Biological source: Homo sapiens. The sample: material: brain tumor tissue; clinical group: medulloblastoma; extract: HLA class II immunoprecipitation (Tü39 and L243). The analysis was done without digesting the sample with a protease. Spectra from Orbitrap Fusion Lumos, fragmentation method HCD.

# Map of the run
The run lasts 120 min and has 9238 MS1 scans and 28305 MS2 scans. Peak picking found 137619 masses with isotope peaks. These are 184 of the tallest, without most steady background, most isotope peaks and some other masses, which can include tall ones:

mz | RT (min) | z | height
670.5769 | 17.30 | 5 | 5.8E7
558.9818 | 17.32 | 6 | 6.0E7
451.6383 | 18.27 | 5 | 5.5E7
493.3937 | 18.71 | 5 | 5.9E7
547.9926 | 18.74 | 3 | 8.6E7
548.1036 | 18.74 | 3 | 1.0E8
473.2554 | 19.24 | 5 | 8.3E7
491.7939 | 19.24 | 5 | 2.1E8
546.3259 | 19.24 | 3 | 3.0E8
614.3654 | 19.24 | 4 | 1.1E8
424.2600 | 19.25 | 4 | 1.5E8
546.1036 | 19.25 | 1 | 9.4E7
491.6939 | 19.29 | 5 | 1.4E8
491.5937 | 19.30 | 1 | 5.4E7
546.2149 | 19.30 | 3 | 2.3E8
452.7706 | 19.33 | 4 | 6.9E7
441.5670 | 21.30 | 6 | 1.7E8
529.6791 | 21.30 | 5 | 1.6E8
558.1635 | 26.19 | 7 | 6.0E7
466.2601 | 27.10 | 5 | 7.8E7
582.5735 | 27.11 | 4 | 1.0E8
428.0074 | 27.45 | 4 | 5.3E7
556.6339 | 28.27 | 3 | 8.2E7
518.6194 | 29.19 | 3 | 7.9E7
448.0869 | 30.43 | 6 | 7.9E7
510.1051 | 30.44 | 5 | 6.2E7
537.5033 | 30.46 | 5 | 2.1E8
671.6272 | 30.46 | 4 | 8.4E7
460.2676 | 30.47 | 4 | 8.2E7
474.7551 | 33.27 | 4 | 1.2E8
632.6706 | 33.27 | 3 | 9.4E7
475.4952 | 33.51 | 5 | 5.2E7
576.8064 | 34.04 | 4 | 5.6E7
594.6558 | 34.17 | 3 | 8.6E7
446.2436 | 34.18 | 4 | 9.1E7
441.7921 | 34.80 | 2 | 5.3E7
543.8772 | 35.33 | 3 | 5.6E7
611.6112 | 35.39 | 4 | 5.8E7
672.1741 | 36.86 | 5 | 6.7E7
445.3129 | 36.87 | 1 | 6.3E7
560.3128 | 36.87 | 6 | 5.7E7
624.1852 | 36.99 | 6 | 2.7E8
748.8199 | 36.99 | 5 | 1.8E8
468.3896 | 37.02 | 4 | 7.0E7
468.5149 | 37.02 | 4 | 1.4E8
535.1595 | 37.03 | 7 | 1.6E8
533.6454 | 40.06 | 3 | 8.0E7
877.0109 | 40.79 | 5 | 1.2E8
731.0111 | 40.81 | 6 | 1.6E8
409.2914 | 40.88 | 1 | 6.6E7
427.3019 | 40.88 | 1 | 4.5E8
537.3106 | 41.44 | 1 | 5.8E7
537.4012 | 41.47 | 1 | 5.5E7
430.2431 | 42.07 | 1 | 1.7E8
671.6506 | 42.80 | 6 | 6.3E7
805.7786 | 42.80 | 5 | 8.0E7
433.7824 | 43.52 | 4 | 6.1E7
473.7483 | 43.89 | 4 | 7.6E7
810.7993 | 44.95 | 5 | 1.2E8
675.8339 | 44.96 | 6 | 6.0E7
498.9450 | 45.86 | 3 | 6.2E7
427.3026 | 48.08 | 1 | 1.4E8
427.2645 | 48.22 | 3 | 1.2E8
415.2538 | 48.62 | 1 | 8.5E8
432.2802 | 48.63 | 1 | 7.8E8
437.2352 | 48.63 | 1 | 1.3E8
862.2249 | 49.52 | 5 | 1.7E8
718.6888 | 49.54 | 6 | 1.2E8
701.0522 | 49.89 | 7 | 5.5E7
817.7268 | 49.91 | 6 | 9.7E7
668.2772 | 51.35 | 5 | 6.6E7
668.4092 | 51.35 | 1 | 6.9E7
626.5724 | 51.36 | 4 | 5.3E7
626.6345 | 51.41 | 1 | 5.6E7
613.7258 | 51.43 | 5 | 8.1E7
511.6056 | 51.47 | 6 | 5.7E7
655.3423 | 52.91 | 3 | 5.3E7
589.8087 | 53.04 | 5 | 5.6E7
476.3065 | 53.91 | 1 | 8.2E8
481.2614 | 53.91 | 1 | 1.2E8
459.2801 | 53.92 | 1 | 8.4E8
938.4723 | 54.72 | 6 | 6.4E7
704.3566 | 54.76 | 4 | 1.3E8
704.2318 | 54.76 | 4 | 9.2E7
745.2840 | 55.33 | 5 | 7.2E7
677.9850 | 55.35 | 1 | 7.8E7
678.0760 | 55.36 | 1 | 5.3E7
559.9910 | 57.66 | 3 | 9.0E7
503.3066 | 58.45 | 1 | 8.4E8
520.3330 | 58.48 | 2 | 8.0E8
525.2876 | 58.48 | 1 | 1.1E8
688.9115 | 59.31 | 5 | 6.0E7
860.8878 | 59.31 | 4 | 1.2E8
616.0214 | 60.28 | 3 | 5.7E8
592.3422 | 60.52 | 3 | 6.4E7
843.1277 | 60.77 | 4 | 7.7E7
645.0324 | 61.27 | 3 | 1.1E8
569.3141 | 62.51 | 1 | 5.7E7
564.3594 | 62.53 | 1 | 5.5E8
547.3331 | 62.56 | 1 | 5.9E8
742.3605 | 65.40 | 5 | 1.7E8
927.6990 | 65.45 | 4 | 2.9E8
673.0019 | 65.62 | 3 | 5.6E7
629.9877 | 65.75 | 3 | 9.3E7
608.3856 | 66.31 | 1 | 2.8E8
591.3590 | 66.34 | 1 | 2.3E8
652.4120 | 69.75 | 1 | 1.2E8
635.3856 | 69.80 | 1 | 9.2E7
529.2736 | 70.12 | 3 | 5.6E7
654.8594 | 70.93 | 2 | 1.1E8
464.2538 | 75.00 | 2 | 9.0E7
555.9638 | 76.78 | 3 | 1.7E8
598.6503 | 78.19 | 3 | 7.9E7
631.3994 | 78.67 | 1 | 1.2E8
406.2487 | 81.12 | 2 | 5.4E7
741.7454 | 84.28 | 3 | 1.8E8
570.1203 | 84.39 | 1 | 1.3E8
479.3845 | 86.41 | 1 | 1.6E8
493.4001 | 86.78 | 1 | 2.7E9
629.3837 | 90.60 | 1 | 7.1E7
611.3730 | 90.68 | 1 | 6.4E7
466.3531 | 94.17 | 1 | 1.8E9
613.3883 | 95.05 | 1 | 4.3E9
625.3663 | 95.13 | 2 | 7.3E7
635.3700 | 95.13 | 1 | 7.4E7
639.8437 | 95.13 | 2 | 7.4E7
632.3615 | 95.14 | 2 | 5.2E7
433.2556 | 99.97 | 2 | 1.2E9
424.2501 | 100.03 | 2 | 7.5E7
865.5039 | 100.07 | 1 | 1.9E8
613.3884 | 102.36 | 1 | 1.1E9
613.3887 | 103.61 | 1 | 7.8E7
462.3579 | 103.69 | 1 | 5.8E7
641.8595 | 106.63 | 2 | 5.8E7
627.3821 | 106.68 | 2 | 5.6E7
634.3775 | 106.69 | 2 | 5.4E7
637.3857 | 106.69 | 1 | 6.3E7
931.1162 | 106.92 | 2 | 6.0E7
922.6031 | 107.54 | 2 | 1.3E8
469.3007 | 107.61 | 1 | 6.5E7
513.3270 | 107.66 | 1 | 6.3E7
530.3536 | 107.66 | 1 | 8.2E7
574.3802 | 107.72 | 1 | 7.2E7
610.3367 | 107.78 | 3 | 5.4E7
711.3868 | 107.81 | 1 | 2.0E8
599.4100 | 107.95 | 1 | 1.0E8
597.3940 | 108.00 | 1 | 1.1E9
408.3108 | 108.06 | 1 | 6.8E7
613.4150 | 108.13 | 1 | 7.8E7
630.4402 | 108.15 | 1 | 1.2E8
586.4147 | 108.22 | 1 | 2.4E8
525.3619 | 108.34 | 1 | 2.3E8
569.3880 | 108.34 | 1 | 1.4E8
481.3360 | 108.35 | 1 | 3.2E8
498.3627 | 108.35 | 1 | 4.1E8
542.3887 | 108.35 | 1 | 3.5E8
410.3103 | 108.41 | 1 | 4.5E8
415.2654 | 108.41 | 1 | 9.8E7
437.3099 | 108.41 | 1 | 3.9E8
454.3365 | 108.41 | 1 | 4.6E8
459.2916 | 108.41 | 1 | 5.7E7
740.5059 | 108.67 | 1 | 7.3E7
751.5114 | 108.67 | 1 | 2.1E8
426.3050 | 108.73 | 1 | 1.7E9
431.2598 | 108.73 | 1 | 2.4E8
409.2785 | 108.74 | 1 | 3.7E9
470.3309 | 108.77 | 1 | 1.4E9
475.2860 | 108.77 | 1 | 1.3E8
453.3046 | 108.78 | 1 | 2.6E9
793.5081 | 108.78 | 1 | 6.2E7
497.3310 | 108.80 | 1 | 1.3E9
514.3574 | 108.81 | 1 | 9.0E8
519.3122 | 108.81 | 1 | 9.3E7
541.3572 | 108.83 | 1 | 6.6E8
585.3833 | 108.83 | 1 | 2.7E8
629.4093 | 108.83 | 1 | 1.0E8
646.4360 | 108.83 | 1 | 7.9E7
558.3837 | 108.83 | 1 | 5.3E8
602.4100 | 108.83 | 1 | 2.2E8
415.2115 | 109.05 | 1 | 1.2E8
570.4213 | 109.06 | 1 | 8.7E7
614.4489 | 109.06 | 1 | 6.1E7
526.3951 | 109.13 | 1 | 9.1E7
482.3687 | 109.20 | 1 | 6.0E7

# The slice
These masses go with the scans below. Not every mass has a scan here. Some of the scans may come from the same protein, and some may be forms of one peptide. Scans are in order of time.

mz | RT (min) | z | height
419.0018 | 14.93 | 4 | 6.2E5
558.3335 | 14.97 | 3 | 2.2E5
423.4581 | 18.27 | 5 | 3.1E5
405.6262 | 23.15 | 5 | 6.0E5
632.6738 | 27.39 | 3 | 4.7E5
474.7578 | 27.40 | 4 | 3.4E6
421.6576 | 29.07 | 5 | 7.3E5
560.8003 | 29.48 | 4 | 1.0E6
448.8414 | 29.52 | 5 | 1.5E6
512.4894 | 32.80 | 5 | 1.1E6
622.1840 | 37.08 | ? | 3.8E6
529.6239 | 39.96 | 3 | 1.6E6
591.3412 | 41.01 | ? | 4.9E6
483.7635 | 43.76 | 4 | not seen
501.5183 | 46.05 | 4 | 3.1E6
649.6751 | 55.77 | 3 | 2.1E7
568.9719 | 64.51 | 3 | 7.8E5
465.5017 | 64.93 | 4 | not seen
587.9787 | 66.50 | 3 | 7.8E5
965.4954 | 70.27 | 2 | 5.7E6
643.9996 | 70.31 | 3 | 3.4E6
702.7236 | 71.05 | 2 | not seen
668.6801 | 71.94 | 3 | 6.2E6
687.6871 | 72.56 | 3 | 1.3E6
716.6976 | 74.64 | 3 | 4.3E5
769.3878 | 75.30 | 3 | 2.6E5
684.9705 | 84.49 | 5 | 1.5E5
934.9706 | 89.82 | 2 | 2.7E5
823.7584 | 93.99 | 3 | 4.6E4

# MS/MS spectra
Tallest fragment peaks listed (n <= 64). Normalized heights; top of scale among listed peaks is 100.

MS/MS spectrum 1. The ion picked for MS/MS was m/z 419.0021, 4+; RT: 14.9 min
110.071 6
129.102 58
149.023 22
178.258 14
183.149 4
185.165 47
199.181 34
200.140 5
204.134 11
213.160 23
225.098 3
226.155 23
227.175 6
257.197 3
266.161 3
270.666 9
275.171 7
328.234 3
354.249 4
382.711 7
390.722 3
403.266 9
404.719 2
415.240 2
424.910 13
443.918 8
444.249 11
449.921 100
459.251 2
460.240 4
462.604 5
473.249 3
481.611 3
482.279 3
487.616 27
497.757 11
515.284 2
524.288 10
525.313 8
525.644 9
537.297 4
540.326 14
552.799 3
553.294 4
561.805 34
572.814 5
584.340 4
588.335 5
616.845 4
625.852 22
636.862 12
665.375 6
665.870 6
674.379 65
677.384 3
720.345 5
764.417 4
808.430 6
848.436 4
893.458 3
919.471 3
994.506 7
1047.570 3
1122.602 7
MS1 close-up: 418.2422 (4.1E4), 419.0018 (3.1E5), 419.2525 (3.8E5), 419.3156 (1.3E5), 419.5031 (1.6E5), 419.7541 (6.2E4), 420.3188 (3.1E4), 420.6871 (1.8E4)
Leading candidate: VLLPKKTESHHKAKG
Match confidence: 0.99
Fragment ions: 110.071 = immonium H, 185.165 = a2, 199.181 = int. LL-CO, 200.140 = int. KA, 204.134 = y2, 213.160 = b2, 225.098 = int. SH, 226.155 = int. PK, 227.175 = int. LL, 257.197 = int. KK, 266.161 = int. HK, 270.666 = y5(2+), 275.171 = y3, 328.234 = int. KAK, 354.249 = int. PKK, 382.711 = y7(2+), 403.266 = y4, 449.921 = y12(3+), 487.616 = y13(3+), 497.757 = y9(2+), 525.313 = y14(3+), 525.644 = y14(3+) isotope, 540.326 = y5, 552.799 = y10-H2O(2+), 553.294 = y10-NH3(2+), 561.805 = y10(2+), 584.340 = int. PKKTE, 616.845 = y11-H2O(2+), 625.852 = y11(2+), 665.375 = y12-H2O(2+), 665.870 = y12-NH3(2+), 674.379 = y12(2+), 677.384 = y6, 764.417 = y7, 893.458 = y8, 994.506 = y9, 1122.602 = y10

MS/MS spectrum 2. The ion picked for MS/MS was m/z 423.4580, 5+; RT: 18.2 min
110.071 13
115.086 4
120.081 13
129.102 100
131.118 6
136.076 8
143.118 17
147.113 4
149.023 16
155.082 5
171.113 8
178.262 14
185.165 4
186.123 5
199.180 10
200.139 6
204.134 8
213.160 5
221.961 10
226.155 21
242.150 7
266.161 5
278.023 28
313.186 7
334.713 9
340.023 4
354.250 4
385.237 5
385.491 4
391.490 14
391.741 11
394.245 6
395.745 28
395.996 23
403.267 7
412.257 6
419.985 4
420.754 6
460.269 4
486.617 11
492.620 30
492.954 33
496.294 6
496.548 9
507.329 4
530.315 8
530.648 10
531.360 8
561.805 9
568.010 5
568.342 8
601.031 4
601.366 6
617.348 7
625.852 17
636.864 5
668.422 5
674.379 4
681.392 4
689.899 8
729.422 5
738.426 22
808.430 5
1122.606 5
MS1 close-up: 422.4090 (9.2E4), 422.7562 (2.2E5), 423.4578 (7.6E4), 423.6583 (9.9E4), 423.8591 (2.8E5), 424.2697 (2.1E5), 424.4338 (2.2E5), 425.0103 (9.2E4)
Leading candidate: IQAVLLPKKTESHHKAKGK
Match confidence: 0.99
Fragment ions: 110.071 = immonium H, 129.102 = y1-H2O, 147.113 = y1, 186.123 = y2-H2O, 204.134 = y2, 242.150 = b2, 313.186 = b3, 334.713 = y6(2+), 354.250 = int. PKK, 394.245 = b4-H2O, 403.267 = y4, 412.257 = b4, 460.269 = y12(3+), 492.620 = y13(3+), 492.954 = y13(3+) isotope, 507.329 = b5-H2O, 530.315 = y14(3+), 530.648 = y14(3+) isotope, 531.360 = y5, 561.805 = y10(2+), 568.010 = y15(3+), 568.342 = y15(3+) isotope, 601.031 = y16(3+), 601.366 = y16(3+) isotope, 625.852 = y11(2+), 668.422 = y6, 681.392 = y12-NH3(2+), 689.899 = y12(2+), 729.422 = y13-H2O(2+), 738.426 = y13(2+), 1122.606 = y10

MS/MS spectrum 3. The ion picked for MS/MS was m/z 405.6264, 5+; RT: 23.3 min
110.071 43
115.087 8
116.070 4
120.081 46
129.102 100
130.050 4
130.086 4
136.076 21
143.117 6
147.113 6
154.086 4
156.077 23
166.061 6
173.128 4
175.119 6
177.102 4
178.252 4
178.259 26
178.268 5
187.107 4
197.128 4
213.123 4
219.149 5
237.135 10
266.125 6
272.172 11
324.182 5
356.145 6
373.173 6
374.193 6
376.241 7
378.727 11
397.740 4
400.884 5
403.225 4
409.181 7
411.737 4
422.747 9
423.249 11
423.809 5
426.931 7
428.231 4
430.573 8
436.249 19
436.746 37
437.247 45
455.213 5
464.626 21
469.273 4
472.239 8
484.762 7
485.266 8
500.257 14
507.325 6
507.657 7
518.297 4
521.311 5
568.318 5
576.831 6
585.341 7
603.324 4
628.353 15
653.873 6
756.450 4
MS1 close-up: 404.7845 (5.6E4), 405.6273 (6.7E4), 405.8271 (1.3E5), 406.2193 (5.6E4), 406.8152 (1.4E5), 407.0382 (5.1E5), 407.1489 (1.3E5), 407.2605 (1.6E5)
Leading candidate: KEDVFVHQTAIKKNNPR
Match confidence: 0.99
Fragment ions: 110.071 = immonium H, 120.081 = immonium F, 175.119 = y1, 272.172 = y2, 356.145 = b3-NH3, 373.173 = b3, 378.727 = y6(2+), 436.249 = y11(3+), 455.213 = b4-NH3, 469.273 = y12(3+), 472.239 = b4, 500.257 = y4, 518.297 = y13(3+), 521.311 = y9(2+), 576.831 = y10-NH3(2+), 585.341 = y10(2+), 628.353 = y5, 653.873 = y11(2+), 756.450 = y6

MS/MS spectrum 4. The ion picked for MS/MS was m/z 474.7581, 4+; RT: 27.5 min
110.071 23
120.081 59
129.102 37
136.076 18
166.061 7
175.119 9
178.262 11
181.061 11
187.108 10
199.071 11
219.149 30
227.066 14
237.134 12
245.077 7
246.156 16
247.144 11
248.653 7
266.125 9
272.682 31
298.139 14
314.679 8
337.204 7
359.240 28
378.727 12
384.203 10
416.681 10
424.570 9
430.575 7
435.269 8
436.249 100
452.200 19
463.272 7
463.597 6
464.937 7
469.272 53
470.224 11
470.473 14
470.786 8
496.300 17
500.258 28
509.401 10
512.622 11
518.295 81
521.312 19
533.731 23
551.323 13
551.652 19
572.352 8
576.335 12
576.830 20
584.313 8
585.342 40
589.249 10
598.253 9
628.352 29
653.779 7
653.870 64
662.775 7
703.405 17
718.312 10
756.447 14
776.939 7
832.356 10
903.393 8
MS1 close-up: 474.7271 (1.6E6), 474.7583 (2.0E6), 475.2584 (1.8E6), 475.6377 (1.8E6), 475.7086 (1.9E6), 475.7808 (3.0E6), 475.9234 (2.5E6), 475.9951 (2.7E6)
Relative to scan 3, this peptide measures about 128.09 Da lighter. The peaks in common include that scan's y6, y6(2+), y9(2+), y10(2+), y11(2+), y11(3+), y12(3+) and y13(3+). Shifted by that mass: that scan's b3 to 245.077 (b2 here).
Leading candidate: EDVFVHQTAIKKNNPR
Match confidence: 0.99
Fragment ions: 110.071 = immonium H, 120.081 = immonium F, 175.119 = y1, 219.149 = int. VF-CO, 227.066 = b2-H2O, 237.134 = int. VH, 245.077 = b2, 247.144 = int. VF, 266.125 = int. HQ, 314.679 = y5(2+), 378.727 = y6(2+), 384.203 = int. FVH, 435.269 = y7(2+), 436.249 = y11(3+), 469.272 = y12(3+), 470.786 = y8(2+), 500.258 = y4, 518.295 = y13(3+), 521.312 = y9(2+), 551.323 = y14(3+), 551.652 = y14(3+) isotope, 576.335 = y10-H2O(2+), 576.830 = y10-NH3(2+), 585.342 = y10(2+), 628.352 = y5, 653.870 = y11(2+), 703.405 = y12(2+), 756.447 = y6, 776.939 = y13(2+)

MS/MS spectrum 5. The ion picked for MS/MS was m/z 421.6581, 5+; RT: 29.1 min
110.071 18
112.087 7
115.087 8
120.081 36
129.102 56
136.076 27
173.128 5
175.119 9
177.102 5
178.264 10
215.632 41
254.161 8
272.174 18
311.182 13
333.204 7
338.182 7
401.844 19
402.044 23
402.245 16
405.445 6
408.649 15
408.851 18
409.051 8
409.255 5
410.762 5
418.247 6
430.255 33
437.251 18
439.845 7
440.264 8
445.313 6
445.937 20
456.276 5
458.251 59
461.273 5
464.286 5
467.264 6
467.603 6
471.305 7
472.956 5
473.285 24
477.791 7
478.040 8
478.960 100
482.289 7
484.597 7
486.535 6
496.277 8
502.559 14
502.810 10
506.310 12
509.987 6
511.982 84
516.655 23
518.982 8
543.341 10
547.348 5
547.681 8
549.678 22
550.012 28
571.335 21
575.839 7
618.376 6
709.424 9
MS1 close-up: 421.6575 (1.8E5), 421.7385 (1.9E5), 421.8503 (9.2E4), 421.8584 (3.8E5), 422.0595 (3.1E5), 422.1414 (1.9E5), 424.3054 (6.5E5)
Leading candidate: PRGFLVKRTKRTGGLYRV
Match confidence: 0.99
Fragment ions: 112.087 = immonium R-NH3, 120.081 = immonium F, 136.076 = immonium Y, 254.161 = b2, 311.182 = b3, 402.245 = y17(5+), 430.255 = a4, 437.251 = y3, 458.251 = b4, 478.960 = y12(3+), 511.982 = y13(3+), 518.982 = b14(3+), 543.341 = a5, 549.678 = y14(3+), 550.012 = y14(3+) isotope, 571.335 = b5, 575.839 = y10(2+), 709.424 = y12-NH3(2+)

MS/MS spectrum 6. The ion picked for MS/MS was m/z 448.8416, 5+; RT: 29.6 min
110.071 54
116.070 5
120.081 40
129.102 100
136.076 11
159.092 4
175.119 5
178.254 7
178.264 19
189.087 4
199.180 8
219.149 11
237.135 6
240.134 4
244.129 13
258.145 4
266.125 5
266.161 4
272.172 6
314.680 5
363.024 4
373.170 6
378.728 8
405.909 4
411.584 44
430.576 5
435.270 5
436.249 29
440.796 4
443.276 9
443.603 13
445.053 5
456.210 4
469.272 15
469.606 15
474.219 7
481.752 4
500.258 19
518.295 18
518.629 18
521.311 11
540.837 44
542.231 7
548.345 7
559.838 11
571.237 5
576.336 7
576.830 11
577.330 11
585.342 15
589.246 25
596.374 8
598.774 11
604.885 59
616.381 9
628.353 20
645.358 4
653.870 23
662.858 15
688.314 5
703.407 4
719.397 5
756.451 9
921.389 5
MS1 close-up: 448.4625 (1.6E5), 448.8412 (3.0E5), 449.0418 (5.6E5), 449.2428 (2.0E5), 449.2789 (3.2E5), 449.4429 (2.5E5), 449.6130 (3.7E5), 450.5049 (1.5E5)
Compared with scan 3, the neutral mass is about 216.08 Da heavier. The peaks in common include scan 3's y6, y6(2+), y9(2+), y10(2+), y11(2+), y11(3+), y12(3+) and y13(3+). Shifted by that mass: scan 3's b3 to 589.246 (b5 here), b4 to 688.314 (b6 here).
Leading candidate: DTKEDVFVHQTAIKKNNPR
Match confidence: 0.99
Fragment ions: 110.071 = immonium H, 120.081 = immonium F, 175.119 = y1, 189.087 = a2, 237.135 = int. VH, 240.134 = int. KE-H2O, 258.145 = int. KE, 266.125 = int. HQ, 272.172 = y2, 314.680 = y5(2+), 373.170 = int. KED, 378.728 = y6(2+), 435.270 = y7(2+), 436.249 = y11(3+), 456.210 = b4-H2O, 469.272 = y12(3+), 469.606 = y12(3+) isotope, 474.219 = b4, 500.258 = y4, 518.295 = y13(3+), 518.629 = y13(3+) isotope, 521.311 = y9(2+), 571.237 = b5-H2O, 576.336 = y10-H2O(2+), 576.830 = y10-NH3(2+), 577.330 = y10-NH3(2+) isotope, 585.342 = y10(2+), 589.246 = b5, 628.353 = y5, 645.358 = y11-NH3(2+), 653.870 = y11(2+), 688.314 = b6, 703.407 = y12(2+), 756.451 = y6

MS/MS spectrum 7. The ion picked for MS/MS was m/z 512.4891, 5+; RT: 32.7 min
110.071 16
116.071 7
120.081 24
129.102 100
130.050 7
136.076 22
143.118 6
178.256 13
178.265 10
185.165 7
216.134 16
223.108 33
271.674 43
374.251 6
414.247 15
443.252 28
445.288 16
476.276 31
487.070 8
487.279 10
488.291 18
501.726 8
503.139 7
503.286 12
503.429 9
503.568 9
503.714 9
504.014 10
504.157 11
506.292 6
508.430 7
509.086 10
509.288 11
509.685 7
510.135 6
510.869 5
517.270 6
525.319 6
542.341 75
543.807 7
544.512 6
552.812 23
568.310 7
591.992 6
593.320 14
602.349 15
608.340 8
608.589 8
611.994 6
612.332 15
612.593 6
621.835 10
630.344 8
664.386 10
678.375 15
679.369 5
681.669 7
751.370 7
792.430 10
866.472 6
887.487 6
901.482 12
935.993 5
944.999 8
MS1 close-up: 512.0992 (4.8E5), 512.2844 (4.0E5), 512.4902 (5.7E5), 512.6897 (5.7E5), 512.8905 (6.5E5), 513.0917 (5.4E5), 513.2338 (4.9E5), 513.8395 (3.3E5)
Leading candidate: IVDDRGRSTGKGIVEFASKPAARK
Match confidence: 0.90
Fragment ions: 120.081 = immonium F, 129.102 = y1-H2O, 185.165 = a2, 271.674 = y5(2+), 374.251 = y3, 445.288 = y4, 488.291 = y9(2+), 509.086 = precursor-NH3(5+), 509.288 = precursor-NH3(5+) isotope, 525.319 = y5-NH3, 542.341 = y5, 543.807 = y10-H2O(2+), 552.812 = y10(2+), 593.320 = b11(2+), 602.349 = y11(2+), 621.835 = b12(2+), 678.375 = b13(2+), 792.430 = b15(2+), 901.482 = b17(2+), 935.993 = b18-H2O(2+), 944.999 = b18(2+)

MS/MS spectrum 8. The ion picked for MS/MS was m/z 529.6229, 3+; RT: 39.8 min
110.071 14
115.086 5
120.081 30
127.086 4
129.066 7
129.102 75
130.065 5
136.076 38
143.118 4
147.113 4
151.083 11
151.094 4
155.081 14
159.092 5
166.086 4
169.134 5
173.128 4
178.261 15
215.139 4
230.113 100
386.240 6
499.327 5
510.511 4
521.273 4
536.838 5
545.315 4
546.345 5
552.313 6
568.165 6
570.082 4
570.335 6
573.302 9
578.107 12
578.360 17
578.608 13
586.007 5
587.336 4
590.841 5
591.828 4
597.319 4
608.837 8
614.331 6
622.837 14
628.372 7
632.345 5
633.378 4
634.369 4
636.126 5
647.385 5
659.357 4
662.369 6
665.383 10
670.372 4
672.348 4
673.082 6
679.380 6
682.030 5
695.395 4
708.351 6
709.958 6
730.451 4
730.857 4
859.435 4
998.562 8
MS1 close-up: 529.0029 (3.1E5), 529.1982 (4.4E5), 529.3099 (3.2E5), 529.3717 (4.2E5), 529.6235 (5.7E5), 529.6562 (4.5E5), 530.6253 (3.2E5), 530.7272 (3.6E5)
Leading candidate: GVKTIEANGKM(+15.99)VIPGG
Match confidence: 0.90
Fragment ions: 129.102 = a2, 230.113 = y3, 386.240 = b4, 499.327 = b5, 573.302 = b11(2+), 622.837 = b12(2+), 628.372 = b6, 670.372 = b13-H2O(2+), 679.380 = b13(2+), 998.562 = b10

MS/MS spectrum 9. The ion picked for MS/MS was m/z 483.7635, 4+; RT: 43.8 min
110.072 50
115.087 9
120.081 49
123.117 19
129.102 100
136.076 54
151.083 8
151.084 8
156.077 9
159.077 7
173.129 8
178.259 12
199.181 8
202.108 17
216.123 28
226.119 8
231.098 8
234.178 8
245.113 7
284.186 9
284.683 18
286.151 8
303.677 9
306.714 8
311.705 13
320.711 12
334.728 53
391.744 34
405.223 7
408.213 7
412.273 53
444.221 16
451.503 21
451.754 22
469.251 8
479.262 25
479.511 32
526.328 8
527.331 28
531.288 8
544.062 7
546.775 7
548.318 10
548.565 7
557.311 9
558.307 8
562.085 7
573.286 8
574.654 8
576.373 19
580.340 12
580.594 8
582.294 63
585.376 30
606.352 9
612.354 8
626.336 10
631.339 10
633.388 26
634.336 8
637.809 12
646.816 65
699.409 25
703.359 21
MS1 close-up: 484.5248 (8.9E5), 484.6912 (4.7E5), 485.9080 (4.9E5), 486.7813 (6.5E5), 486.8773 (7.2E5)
Leading candidate: ERIKLEAERFENLRE
Match confidence: 0.90
Fragment ions: 120.081 = immonium F, 286.151 = b2, 311.705 = b5-H2O(2+), 320.711 = b5(2+), 451.503 = y14(4+), 451.754 = y14(4+) isotope, 479.262 = precursor-H2O(4+), 479.511 = precursor-NH3(4+), 527.331 = b4, 531.288 = y4, 546.775 = y8(2+), 573.286 = y9-H2O(2+), 582.294 = y9(2+), 637.809 = y10-H2O(2+), 646.816 = y10(2+), 703.359 = y11(2+)

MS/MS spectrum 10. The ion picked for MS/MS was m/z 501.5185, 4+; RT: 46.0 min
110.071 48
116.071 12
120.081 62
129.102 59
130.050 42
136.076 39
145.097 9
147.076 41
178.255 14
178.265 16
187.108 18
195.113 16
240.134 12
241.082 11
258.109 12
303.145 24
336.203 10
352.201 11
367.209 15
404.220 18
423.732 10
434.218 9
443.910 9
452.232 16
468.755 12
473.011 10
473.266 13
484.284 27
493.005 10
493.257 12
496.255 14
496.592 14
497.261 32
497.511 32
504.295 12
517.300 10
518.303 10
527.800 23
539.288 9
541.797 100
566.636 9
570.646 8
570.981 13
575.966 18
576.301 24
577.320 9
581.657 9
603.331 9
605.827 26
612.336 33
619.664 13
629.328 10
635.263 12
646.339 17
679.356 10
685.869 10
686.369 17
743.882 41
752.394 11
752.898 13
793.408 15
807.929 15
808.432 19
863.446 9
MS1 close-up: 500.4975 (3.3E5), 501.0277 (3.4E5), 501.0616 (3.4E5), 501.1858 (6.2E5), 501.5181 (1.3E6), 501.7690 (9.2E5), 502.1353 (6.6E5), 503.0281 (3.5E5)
Leading candidate: DTRGIFRVHQFEKIEQ
Match confidence: 0.99
Fragment ions: 110.071 = immonium H, 120.081 = immonium F, 130.050 = y1-NH3, 147.076 = y1, 258.109 = y2-H2O, 404.220 = b10(3+), 423.732 = b7(2+), 452.232 = y7-H2O(2+), 473.266 = b8(2+), 496.255 = b12(3+), 496.592 = b12(3+) isotope, 497.261 = precursor-NH3(4+), 497.511 = precursor-NH3(4+) isotope, 517.300 = y4, 541.797 = b9(2+), 605.827 = b10(2+), 619.664 = b15(3+), 646.339 = y5, 679.356 = b11(2+), 743.882 = b12(2+), 793.408 = y6, 807.929 = b13(2+), 808.432 = b13(2+) isotope

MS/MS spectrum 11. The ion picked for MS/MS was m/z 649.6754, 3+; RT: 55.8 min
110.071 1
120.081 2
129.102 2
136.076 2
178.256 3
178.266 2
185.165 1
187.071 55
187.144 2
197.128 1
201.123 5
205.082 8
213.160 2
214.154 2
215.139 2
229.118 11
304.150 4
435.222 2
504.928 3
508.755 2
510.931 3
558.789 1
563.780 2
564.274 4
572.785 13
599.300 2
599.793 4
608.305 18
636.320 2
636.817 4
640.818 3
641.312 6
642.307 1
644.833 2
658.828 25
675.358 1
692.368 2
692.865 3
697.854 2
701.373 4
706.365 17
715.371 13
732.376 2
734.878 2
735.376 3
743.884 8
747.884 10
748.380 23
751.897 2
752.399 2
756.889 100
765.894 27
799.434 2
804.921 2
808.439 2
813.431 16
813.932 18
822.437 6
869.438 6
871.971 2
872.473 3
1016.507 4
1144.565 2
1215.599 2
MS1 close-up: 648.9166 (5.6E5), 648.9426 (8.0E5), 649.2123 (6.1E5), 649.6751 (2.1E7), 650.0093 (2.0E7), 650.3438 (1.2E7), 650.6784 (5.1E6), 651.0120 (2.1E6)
Leading candidate: QINRYGHFQATITIVEG
Match confidence: 0.99
Fragment ions: 110.071 = immonium H, 120.081 = immonium F, 136.076 = immonium Y, 185.165 = int. IV-CO, 187.071 = y2-H2O, 187.144 = int. TI-CO, 197.128 = int. TI-H2O, 201.123 = int. VE-CO, 205.082 = y2, 213.160 = int. IV, 214.154 = a2, 215.139 = int. TI, 229.118 = int. VE, 304.150 = y3, 435.222 = b7(2+), 508.755 = b8(2+), 563.780 = b9-H2O(2+), 564.274 = b9-NH3(2+), 572.785 = b9(2+), 599.300 = b10-H2O(2+), 599.793 = b10-NH3(2+), 608.305 = b10(2+), 658.828 = b11(2+), 675.358 = b5, 706.365 = b12-H2O(2+), 715.371 = b12(2+), 732.376 = b6, 756.889 = b13-H2O(2+), 765.894 = b13(2+), 813.431 = b14-H2O(2+), 813.932 = b14-H2O(2+) isotope, 822.437 = b14(2+), 869.438 = b7, 871.971 = b15(2+), 872.473 = b15(2+) isotope, 1016.507 = b8, 1144.565 = b9, 1215.599 = b10

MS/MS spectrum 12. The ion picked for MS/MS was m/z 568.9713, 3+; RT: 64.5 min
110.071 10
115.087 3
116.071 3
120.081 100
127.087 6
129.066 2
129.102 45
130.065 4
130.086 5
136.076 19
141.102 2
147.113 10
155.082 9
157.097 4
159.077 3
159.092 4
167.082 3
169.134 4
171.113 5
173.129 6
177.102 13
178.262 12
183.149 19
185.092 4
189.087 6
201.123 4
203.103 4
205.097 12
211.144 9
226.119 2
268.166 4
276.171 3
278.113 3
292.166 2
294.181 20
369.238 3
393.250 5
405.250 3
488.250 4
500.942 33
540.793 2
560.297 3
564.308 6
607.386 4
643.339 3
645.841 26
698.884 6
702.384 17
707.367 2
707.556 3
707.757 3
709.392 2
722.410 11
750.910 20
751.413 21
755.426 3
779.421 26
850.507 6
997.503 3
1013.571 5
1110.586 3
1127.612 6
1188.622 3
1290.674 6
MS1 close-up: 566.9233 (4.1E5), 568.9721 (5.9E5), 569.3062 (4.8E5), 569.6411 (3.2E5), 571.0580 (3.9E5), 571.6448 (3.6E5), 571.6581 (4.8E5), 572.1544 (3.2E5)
Leading candidate: FGPIYNYKDTIVFK
Match confidence: 0.99
Fragment ions: 120.081 = immonium F, 127.087 = int. GP-CO, 129.102 = y1-H2O, 130.086 = y1-NH3, 136.076 = immonium Y, 147.113 = y1, 155.082 = int. GP, 177.102 = a2, 183.149 = int. PI-CO, 205.097 = b2, 211.144 = int. PI, 268.166 = int. GPI, 276.171 = y2-H2O, 278.113 = int. YN, 292.166 = int. YK, 294.181 = y2, 393.250 = y3, 488.250 = int. PIYN, 500.942 = y12(3+), 564.308 = y9(2+), 607.386 = y5, 645.841 = y10(2+), 702.384 = y11(2+), 722.410 = y6, 750.910 = y12(2+), 751.413 = y12(2+) isotope, 779.421 = y13(2+), 850.507 = y7, 1013.571 = y8, 1110.586 = y9-NH3, 1127.612 = y9, 1290.674 = y10

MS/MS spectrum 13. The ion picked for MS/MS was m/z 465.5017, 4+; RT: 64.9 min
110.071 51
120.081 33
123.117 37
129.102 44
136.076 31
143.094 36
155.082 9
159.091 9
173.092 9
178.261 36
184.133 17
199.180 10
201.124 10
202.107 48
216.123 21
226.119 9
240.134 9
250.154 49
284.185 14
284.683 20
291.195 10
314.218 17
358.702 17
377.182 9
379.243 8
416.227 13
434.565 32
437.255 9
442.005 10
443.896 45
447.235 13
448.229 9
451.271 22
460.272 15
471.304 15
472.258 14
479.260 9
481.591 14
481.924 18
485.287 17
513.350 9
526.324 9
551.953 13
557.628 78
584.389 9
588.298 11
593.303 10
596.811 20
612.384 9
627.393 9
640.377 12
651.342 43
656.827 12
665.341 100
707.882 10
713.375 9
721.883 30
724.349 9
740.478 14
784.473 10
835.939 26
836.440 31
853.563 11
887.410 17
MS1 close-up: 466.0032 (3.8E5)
Leading candidate: VRSKIAEYMNHLIDIG
Match confidence: 0.90
Fragment ions: 110.071 = immonium H, 120.081 = b2-NH3(2+), 136.076 = immonium Y, 284.185 = b5-NH3(2+), 443.896 = b11(3+), 471.304 = b4, 479.260 = int. HLID, 481.591 = b12(3+), 481.924 = b12(3+) isotope, 557.628 = b14(3+), 584.389 = b5, 588.298 = b10-NH3(2+), 596.811 = b10(2+), 656.827 = b11-NH3(2+), 665.341 = b11(2+), 713.375 = b12-NH3(2+), 721.883 = b12(2+), 784.473 = b7, 835.939 = b14(2+), 836.440 = b14(2+) isotope

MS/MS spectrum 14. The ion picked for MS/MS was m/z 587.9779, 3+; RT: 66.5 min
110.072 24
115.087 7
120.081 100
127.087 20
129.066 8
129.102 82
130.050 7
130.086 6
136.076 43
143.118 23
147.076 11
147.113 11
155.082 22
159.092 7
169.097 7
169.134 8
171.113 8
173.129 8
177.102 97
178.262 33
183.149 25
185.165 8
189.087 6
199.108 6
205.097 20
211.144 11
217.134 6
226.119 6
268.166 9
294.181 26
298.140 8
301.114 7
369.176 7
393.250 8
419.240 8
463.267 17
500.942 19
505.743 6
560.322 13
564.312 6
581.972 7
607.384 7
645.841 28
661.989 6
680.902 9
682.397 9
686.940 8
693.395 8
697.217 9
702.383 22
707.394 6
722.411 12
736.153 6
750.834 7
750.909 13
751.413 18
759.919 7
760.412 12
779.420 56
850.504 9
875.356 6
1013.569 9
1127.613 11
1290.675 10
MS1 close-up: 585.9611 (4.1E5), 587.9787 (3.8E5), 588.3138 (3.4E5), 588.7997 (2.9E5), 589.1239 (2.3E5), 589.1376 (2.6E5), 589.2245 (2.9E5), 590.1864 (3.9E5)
Relative to scan 12, the neutral mass is about 57.02 Da heavier. Shared peaks include scan 12's y9, y9(2+), y10, y10(2+), y11(2+), y12(2+), y12(3+) and y13(2+).
Leading candidate: GFGPIYNYKDTIVFK
Match confidence: 0.99
Fragment ions: 120.081 = immonium F, 127.087 = int. GP-CO, 129.102 = y1-H2O, 130.086 = y1-NH3, 136.076 = immonium Y, 147.113 = y1, 155.082 = int. GP, 177.102 = a2, 183.149 = int. PI-CO, 205.097 = b2, 211.144 = int. PI, 268.166 = int. GPI, 294.181 = y2, 393.250 = y3, 500.942 = y12(3+), 564.312 = y9(2+), 581.972 = precursor-H2O(3+), 607.384 = y5, 645.841 = y10(2+), 702.383 = y11(2+), 722.411 = y6, 750.909 = y12(2+), 751.413 = y12(2+) isotope, 779.420 = y13(2+), 850.504 = y7, 1013.569 = y8, 1127.613 = y9, 1290.675 = y10

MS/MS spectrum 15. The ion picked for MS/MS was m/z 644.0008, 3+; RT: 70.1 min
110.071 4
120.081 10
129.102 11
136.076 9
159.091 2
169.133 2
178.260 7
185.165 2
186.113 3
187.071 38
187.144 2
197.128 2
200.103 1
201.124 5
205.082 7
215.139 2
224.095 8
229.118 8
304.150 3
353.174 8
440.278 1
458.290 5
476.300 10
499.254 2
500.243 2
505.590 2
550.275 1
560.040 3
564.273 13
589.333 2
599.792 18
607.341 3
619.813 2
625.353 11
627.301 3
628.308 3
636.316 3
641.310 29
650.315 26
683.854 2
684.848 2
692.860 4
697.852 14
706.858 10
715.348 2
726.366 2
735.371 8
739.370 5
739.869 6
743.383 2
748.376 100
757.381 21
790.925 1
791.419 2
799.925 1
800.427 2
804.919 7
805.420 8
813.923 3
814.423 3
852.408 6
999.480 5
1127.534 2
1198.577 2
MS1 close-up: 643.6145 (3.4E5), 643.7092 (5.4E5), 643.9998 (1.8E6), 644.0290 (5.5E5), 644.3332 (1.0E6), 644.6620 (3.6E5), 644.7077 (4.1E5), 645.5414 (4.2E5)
Relative to scan 11, the neutral mass is about 17.02 Da lighter. Recurring here: that scan's y2 and y3. Shifted by that mass, divided by the ion's charge: scan 11's b6 to 715.348, b7 to 852.408, b8 to 999.480, b8(2+) to 500.243, b9 to 1127.534.
Leading candidate: (-17.03)-QINRYGHFQATITIVEG
Match confidence: 0.99
Fragment ions: 110.071 = immonium H, 120.081 = immonium F, 136.076 = immonium Y, 187.071 = y2-H2O, 187.144 = int. TI-CO, 197.128 = a2, 200.103 = int. QA, 201.124 = int. VE-CO, 205.082 = y2, 215.139 = int. TI, 229.118 = int. VE, 304.150 = y3, 500.243 = b8(2+), 564.273 = b9(2+), 599.792 = b10(2+), 641.310 = b5-NH3, 650.315 = b11(2+), 697.852 = b12-H2O(2+), 706.858 = b12(2+), 715.348 = b6, 748.376 = b13-H2O(2+), 757.381 = b13(2+), 804.919 = b14-H2O(2+), 805.420 = b14-H2O(2+) isotope, 813.923 = b14(2+), 814.423 = b14(2+) isotope, 852.408 = b7, 999.480 = b8, 1127.534 = b9, 1198.577 = b10

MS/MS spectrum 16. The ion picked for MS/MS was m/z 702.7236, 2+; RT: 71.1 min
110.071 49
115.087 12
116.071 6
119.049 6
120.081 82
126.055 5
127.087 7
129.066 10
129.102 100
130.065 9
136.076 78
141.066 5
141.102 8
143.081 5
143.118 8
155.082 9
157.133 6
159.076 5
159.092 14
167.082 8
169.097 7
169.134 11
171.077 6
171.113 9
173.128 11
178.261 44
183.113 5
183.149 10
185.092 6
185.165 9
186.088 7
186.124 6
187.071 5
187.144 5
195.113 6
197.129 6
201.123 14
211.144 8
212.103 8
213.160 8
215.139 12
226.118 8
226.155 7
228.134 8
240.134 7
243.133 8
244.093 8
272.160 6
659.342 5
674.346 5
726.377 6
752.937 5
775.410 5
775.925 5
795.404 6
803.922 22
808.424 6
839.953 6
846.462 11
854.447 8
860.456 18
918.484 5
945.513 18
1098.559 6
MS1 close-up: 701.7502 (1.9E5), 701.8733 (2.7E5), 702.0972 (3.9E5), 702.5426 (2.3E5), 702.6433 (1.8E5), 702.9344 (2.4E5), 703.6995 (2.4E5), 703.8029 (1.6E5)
Leading candidate: no peptide assigned

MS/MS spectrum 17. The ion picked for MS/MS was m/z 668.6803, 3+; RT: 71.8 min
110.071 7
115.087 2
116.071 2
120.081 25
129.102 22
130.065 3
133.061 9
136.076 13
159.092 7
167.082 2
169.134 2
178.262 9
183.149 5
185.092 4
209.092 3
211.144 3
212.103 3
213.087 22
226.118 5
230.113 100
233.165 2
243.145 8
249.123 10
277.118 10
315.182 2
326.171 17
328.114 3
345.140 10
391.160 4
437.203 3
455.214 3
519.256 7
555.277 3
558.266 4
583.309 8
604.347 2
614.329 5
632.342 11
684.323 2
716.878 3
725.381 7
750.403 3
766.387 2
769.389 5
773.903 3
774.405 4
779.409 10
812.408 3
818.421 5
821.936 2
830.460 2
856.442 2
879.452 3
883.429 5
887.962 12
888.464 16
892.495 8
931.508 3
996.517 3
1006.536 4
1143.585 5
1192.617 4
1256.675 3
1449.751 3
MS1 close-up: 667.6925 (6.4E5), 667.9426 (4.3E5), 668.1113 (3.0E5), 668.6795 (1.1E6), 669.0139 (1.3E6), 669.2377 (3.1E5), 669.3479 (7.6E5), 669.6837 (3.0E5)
Leading candidate: FENKIFLNWKEPLDPN
Match confidence: 0.99
Fragment ions: 120.081 = immonium F, 133.061 = y1, 159.092 = immonium W, 183.149 = int. PL-CO, 211.144 = int. PL, 212.103 = y2-H2O, 213.087 = y2-NH3, 230.113 = y2, 243.145 = int. NK, 249.123 = a2, 277.118 = b2, 315.182 = int. WK, 326.171 = int. PLD, 328.114 = y3-NH3, 345.140 = y3, 391.160 = b3, 455.214 = int. EPLD, 519.256 = b4, 555.277 = y5, 558.266 = int. NWKE, 604.347 = a5, 614.329 = b5-H2O, 632.342 = b5, 684.323 = y6, 725.381 = b11(2+), 773.903 = b12(2+), 774.405 = b12(2+) isotope, 779.409 = b6, 812.408 = y7, 821.936 = b13-NH3(2+), 879.452 = b14-NH3(2+), 887.962 = b14(2+), 888.464 = b14(2+) isotope, 892.495 = b7, 1006.536 = b8, 1192.617 = b9, 1449.751 = b11

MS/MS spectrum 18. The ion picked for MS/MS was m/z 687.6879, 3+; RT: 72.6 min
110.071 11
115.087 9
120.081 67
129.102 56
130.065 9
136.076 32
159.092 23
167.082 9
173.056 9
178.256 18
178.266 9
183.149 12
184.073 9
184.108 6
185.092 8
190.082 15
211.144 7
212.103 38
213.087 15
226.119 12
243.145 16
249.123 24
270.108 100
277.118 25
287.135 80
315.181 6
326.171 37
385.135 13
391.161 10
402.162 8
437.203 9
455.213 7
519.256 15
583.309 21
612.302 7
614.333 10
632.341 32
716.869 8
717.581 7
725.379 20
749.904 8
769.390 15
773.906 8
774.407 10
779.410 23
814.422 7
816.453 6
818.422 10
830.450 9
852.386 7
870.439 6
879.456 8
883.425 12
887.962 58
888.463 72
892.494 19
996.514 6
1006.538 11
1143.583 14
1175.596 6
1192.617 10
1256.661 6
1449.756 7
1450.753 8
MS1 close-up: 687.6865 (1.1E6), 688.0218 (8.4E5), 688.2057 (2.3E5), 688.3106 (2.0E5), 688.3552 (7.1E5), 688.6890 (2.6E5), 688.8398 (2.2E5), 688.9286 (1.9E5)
Compared with scan 17, this peptide measures about 57.02 Da heavier. Recurring here: that scan's b6, b7, b8, b9, b11, b11(2+), b12(2+) and b14(2+). Shifted by that mass: that scan's y1 to 190.082 (y2 here), y2 to 287.135 (y3 here), y3 to 402.162 (y4 here), y5 to 612.302 (y6 here).
Leading candidate: FENKIFLNWKEPLDPNG
Match confidence: 0.99
Fragment ions: 120.081 = immonium F, 159.092 = immonium W, 173.056 = y2-NH3, 183.149 = int. PL-CO, 184.108 = int. PN-CO, 185.092 = int. DP-CO, 190.082 = y2, 211.144 = int. PL, 212.103 = int. PN, 213.087 = int. DP, 243.145 = int. NK, 249.123 = a2, 270.108 = y3-NH3, 277.118 = b2, 287.135 = y3, 315.181 = int. WK, 326.171 = int. PLD, 385.135 = y4-NH3, 391.161 = b3, 402.162 = y4, 455.213 = int. EPLD, 519.256 = b4, 612.302 = y6, 614.333 = b5-H2O, 632.341 = b5, 716.869 = b11-NH3(2+), 725.379 = b11(2+), 773.906 = b12(2+), 774.407 = b12(2+) isotope, 779.410 = b6, 830.450 = b13(2+), 879.456 = b14-NH3(2+), 887.962 = b14(2+), 888.463 = b14(2+) isotope, 892.494 = b7, 1006.538 = b8, 1175.596 = b9-NH3, 1192.617 = b9, 1449.756 = b11, 1450.753 = b11 isotope

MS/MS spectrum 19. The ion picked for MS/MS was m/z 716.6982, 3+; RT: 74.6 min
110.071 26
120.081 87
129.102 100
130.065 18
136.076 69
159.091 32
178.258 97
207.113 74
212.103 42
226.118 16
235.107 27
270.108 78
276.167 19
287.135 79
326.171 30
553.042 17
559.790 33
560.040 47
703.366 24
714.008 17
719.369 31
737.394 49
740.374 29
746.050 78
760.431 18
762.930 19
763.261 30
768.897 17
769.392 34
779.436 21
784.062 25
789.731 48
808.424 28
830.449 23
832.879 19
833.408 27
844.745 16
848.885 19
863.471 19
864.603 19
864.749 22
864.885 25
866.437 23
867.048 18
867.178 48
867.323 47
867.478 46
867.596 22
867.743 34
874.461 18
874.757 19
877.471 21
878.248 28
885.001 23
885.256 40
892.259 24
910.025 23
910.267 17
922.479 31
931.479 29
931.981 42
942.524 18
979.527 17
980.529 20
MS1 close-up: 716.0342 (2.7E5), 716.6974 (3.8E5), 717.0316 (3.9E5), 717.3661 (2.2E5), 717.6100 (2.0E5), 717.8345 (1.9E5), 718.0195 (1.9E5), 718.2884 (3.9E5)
Compared with scan 18, this peptide measures about 87.03 Da heavier. The peaks in common include that scan's y3. Moved by the same mass, divided by the ion's charge: that scan's b5 to 719.369 (b6 here), b6 to 866.437 (b7 here), b7 to 979.527 (b8 here), b11(2+) to 768.897 (b12(2+) here), b14(2+) to 931.479 (b15(2+) here).
Leading candidate: SFENKIFLNWKEPLDPNG
Match confidence: 0.90
Fragment ions: 120.081 = immonium F, 159.091 = immonium W, 207.113 = a2, 235.107 = b2, 270.108 = y3-NH3, 287.135 = y3, 326.171 = int. PLD, 719.369 = b6, 768.897 = b12(2+), 808.424 = b13-H2O(2+), 866.437 = b7, 922.479 = b15-H2O(2+), 931.479 = b15(2+), 931.981 = b15(2+) isotope, 979.527 = b8, 980.529 = b8 isotope

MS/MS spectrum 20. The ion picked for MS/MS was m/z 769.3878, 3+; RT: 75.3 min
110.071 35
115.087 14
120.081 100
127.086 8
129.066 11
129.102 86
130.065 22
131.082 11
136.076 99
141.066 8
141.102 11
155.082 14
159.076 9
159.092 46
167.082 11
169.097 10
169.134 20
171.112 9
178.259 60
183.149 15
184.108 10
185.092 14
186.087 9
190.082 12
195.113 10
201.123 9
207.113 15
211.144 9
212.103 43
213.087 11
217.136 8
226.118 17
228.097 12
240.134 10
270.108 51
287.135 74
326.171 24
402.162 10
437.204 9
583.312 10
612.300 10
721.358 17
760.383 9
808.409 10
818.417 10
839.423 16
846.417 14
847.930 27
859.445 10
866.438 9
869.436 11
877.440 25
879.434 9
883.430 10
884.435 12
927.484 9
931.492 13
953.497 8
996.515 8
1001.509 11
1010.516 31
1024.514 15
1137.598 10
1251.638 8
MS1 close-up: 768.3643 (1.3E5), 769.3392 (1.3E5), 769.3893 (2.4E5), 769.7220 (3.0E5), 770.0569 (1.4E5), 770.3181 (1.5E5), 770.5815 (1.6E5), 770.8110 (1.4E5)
Compared with scan 19, this peptide measures about 158.07 Da heavier. Recurring here: that scan's y3. Moved by the same mass, divided by the ion's charge: scan 19's b6 to 877.440 (b8 here), b7 to 1024.514 (b9 here), b8 to 1137.598 (b10 here), b12(2+) to 847.930 (b14(2+) here), b15(2+) to 1010.516 (b17(2+) here).
Leading candidate: GTSFENKIFLNWKEPLDPNG
Match confidence: 0.99
Fragment ions: 120.081 = immonium F, 131.082 = a2, 141.066 = b2-H2O, 159.076 = b2, 159.092 = immonium W, 190.082 = y2, 228.097 = b3-H2O, 270.108 = y3-NH3, 287.135 = y3, 326.171 = int. PLD, 402.162 = y4, 612.300 = y6, 839.423 = b14-NH3(2+), 847.930 = b14(2+), 869.436 = y8, 877.440 = b8, 996.515 = a9, 1001.509 = b17-H2O(2+), 1010.516 = b17(2+), 1024.514 = b9, 1137.598 = b10, 1251.638 = b11

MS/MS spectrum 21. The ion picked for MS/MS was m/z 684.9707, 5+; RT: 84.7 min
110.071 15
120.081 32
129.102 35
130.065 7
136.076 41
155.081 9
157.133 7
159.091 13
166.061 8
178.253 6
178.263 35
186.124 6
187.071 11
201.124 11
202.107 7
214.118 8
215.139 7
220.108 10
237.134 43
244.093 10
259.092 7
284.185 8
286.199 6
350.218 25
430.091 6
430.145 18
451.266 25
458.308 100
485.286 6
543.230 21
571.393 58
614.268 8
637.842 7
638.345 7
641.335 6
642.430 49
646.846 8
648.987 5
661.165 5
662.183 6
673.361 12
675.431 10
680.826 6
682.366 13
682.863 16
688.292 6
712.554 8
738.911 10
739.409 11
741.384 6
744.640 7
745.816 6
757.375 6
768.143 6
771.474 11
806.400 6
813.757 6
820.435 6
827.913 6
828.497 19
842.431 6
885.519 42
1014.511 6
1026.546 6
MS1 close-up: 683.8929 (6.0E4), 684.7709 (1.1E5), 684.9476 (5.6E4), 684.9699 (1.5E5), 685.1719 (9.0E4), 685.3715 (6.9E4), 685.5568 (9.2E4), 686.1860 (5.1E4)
Leading candidate: not identified

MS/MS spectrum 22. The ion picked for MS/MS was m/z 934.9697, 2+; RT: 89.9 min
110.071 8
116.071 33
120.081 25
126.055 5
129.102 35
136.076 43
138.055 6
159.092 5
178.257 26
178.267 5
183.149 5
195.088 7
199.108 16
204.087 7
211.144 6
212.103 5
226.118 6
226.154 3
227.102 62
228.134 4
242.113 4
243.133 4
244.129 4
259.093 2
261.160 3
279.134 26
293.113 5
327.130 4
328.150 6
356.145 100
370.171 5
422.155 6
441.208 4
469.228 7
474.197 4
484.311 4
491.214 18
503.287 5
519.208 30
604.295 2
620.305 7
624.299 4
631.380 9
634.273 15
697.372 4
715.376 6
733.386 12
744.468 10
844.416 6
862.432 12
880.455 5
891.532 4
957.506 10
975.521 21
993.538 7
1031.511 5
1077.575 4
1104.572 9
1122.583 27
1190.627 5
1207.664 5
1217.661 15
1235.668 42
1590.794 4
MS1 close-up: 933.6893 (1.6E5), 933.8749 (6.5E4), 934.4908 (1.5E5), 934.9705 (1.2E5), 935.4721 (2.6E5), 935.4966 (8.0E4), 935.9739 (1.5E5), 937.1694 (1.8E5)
Leading candidate: EGGTFKLELFLPEEYP
Match confidence: 0.99
Fragment ions: 116.071 = y1, 120.081 = immonium F, 136.076 = immonium Y, 183.149 = int. LP-CO, 199.108 = int. PE-CO, 211.144 = int. LP, 227.102 = int. PE, 243.133 = int. LE, 259.093 = int. EE, 261.160 = int. LF, 279.134 = y2, 293.113 = int. EY, 327.130 = b4-H2O, 356.145 = int. PEE, 422.155 = int. EEY, 469.228 = int. LPEE, 474.197 = b5-H2O, 484.311 = int. KLEL, 503.287 = int. LELF, 519.208 = y4-H2O, 620.305 = b6, 634.273 = y5, 715.376 = b7-H2O, 733.386 = b7, 844.416 = b8-H2O, 862.432 = b8, 957.506 = b9-H2O, 975.521 = b9, 1104.572 = b10-H2O, 1122.583 = b10, 1217.661 = b11-H2O, 1235.668 = b11, 1590.794 = b14

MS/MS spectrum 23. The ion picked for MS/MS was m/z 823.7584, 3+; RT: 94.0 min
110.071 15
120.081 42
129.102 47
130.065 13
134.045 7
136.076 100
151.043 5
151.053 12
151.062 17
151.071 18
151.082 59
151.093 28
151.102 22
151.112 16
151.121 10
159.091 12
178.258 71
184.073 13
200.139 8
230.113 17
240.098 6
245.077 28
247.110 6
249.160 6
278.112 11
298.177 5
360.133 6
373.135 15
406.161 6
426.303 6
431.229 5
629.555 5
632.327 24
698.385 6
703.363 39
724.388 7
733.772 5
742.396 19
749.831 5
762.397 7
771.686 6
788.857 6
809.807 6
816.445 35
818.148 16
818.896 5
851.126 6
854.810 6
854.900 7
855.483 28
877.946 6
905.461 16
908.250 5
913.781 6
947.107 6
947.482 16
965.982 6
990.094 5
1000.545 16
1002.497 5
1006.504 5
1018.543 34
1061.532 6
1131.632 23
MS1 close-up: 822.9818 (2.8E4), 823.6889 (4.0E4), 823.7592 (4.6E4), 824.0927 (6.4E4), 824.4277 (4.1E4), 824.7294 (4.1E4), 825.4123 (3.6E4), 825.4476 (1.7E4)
Leading candidate: LPSTLTELYLYNNMIAKIQED
Match confidence: 0.99
Fragment ions: 134.045 = y1, 136.076 = immonium Y, 245.077 = y2-H2O, 298.177 = b3, 360.133 = int. NNM, 373.135 = y3-H2O, 632.327 = y5, 703.363 = y6, 724.388 = b7-H2O, 742.396 = b7, 816.445 = y7, 855.483 = b8, 947.482 = y8, 1000.545 = b9-H2O, 1018.543 = b9, 1061.532 = y9, 1131.632 = b10

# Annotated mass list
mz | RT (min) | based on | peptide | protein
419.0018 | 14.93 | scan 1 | VLLPKKTESHHKAKG | H2AC4 (or a close relative)
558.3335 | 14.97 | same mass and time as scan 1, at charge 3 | VLLPKKTESHHKAKG | H2AC4 (or a close relative)
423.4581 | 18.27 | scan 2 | IQAVLLPKKTESHHKAKGK | H2AC4 (or a close relative)
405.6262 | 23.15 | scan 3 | KEDVFVHQTAIKKNNPR | YBX1 (or a close relative)
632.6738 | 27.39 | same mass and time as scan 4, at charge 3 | EDVFVHQTAIKKNNPR | YBX1 (or a close relative)
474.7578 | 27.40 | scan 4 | EDVFVHQTAIKKNNPR | YBX1 (or a close relative)
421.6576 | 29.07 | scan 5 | PRGFLVKRTKRTGGLYRV | INSM2
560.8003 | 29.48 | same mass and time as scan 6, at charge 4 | DTKEDVFVHQTAIKKNNPR | YBX1 (or a close relative)
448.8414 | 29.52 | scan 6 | DTKEDVFVHQTAIKKNNPR | YBX1 (or a close relative)
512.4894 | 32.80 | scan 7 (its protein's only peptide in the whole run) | IVDDRGRSTGKGIVEFASKPAARK | SFPQ (rests on one peptide)
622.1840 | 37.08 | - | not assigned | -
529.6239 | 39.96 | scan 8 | GVKTIEANGKM(+15.99)VIPGG | DPYSL3
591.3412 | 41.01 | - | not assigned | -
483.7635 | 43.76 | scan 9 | ERIKLEAERFENLRE | SARS1
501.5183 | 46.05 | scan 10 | DTRGIFRVHQFEKIEQ | SARS1
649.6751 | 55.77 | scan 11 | QINRYGHFQATITIVEG | GPNMB
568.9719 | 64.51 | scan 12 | FGPIYNYKDTIVFK | C4BPA
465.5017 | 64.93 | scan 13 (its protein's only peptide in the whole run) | VRSKIAEYMNHLIDIG | AMY2A (or a close relative) (rests on one peptide)
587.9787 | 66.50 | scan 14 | GFGPIYNYKDTIVFK | C4BPA
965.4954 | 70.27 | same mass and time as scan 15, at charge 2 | (-17.03)-QINRYGHFQATITIVEG | GPNMB
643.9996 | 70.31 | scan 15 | (-17.03)-QINRYGHFQATITIVEG | GPNMB
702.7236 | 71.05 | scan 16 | not assigned | -
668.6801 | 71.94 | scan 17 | FENKIFLNWKEPLDPN | PTPRK
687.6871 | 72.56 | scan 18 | FENKIFLNWKEPLDPNG | PTPRK
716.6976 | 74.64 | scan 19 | SFENKIFLNWKEPLDPNG | PTPRK
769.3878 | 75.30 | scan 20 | GTSFENKIFLNWKEPLDPNG | PTPRK
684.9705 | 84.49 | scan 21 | not assigned | -
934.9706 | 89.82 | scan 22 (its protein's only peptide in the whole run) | EGGTFKLELFLPEEYP | UBE2N (rests on one peptide)
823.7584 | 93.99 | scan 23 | LPSTLTELYLYNNMIAKIQED | TLR7

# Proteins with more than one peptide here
- Scans 1 and 2: 2 peptides of Histone H2A type 1-B/E (H2AC4, P04908). These scans cover residues 112-130 of its 130 residues. Each could also come from a close relative.
- Scans 3, 4 and 6: 3 peptides of Y-box-binding protein 1 (YBX1, P67809). These scans cover residues 79-97 of its 324 residues. Each could also come from a close relative.
- Scans 9 and 10: 2 peptides of Serine--tRNA ligase, cytoplasmic (SARS1, P49591). These scans cover residues 120-134 and 311-326 of its 514 residues.
- Scans 12 and 14: 2 peptides of C4b-binding protein alpha chain (C4BPA, P04003). These scans cover residues 252-266 of its 597 residues.
- Scans 17, 18, 19 and 20: 4 peptides of Receptor-type tyrosine-protein phosphatase kappa (PTPRK, Q15262). These scans cover residues 500-519 of its 1439 residues.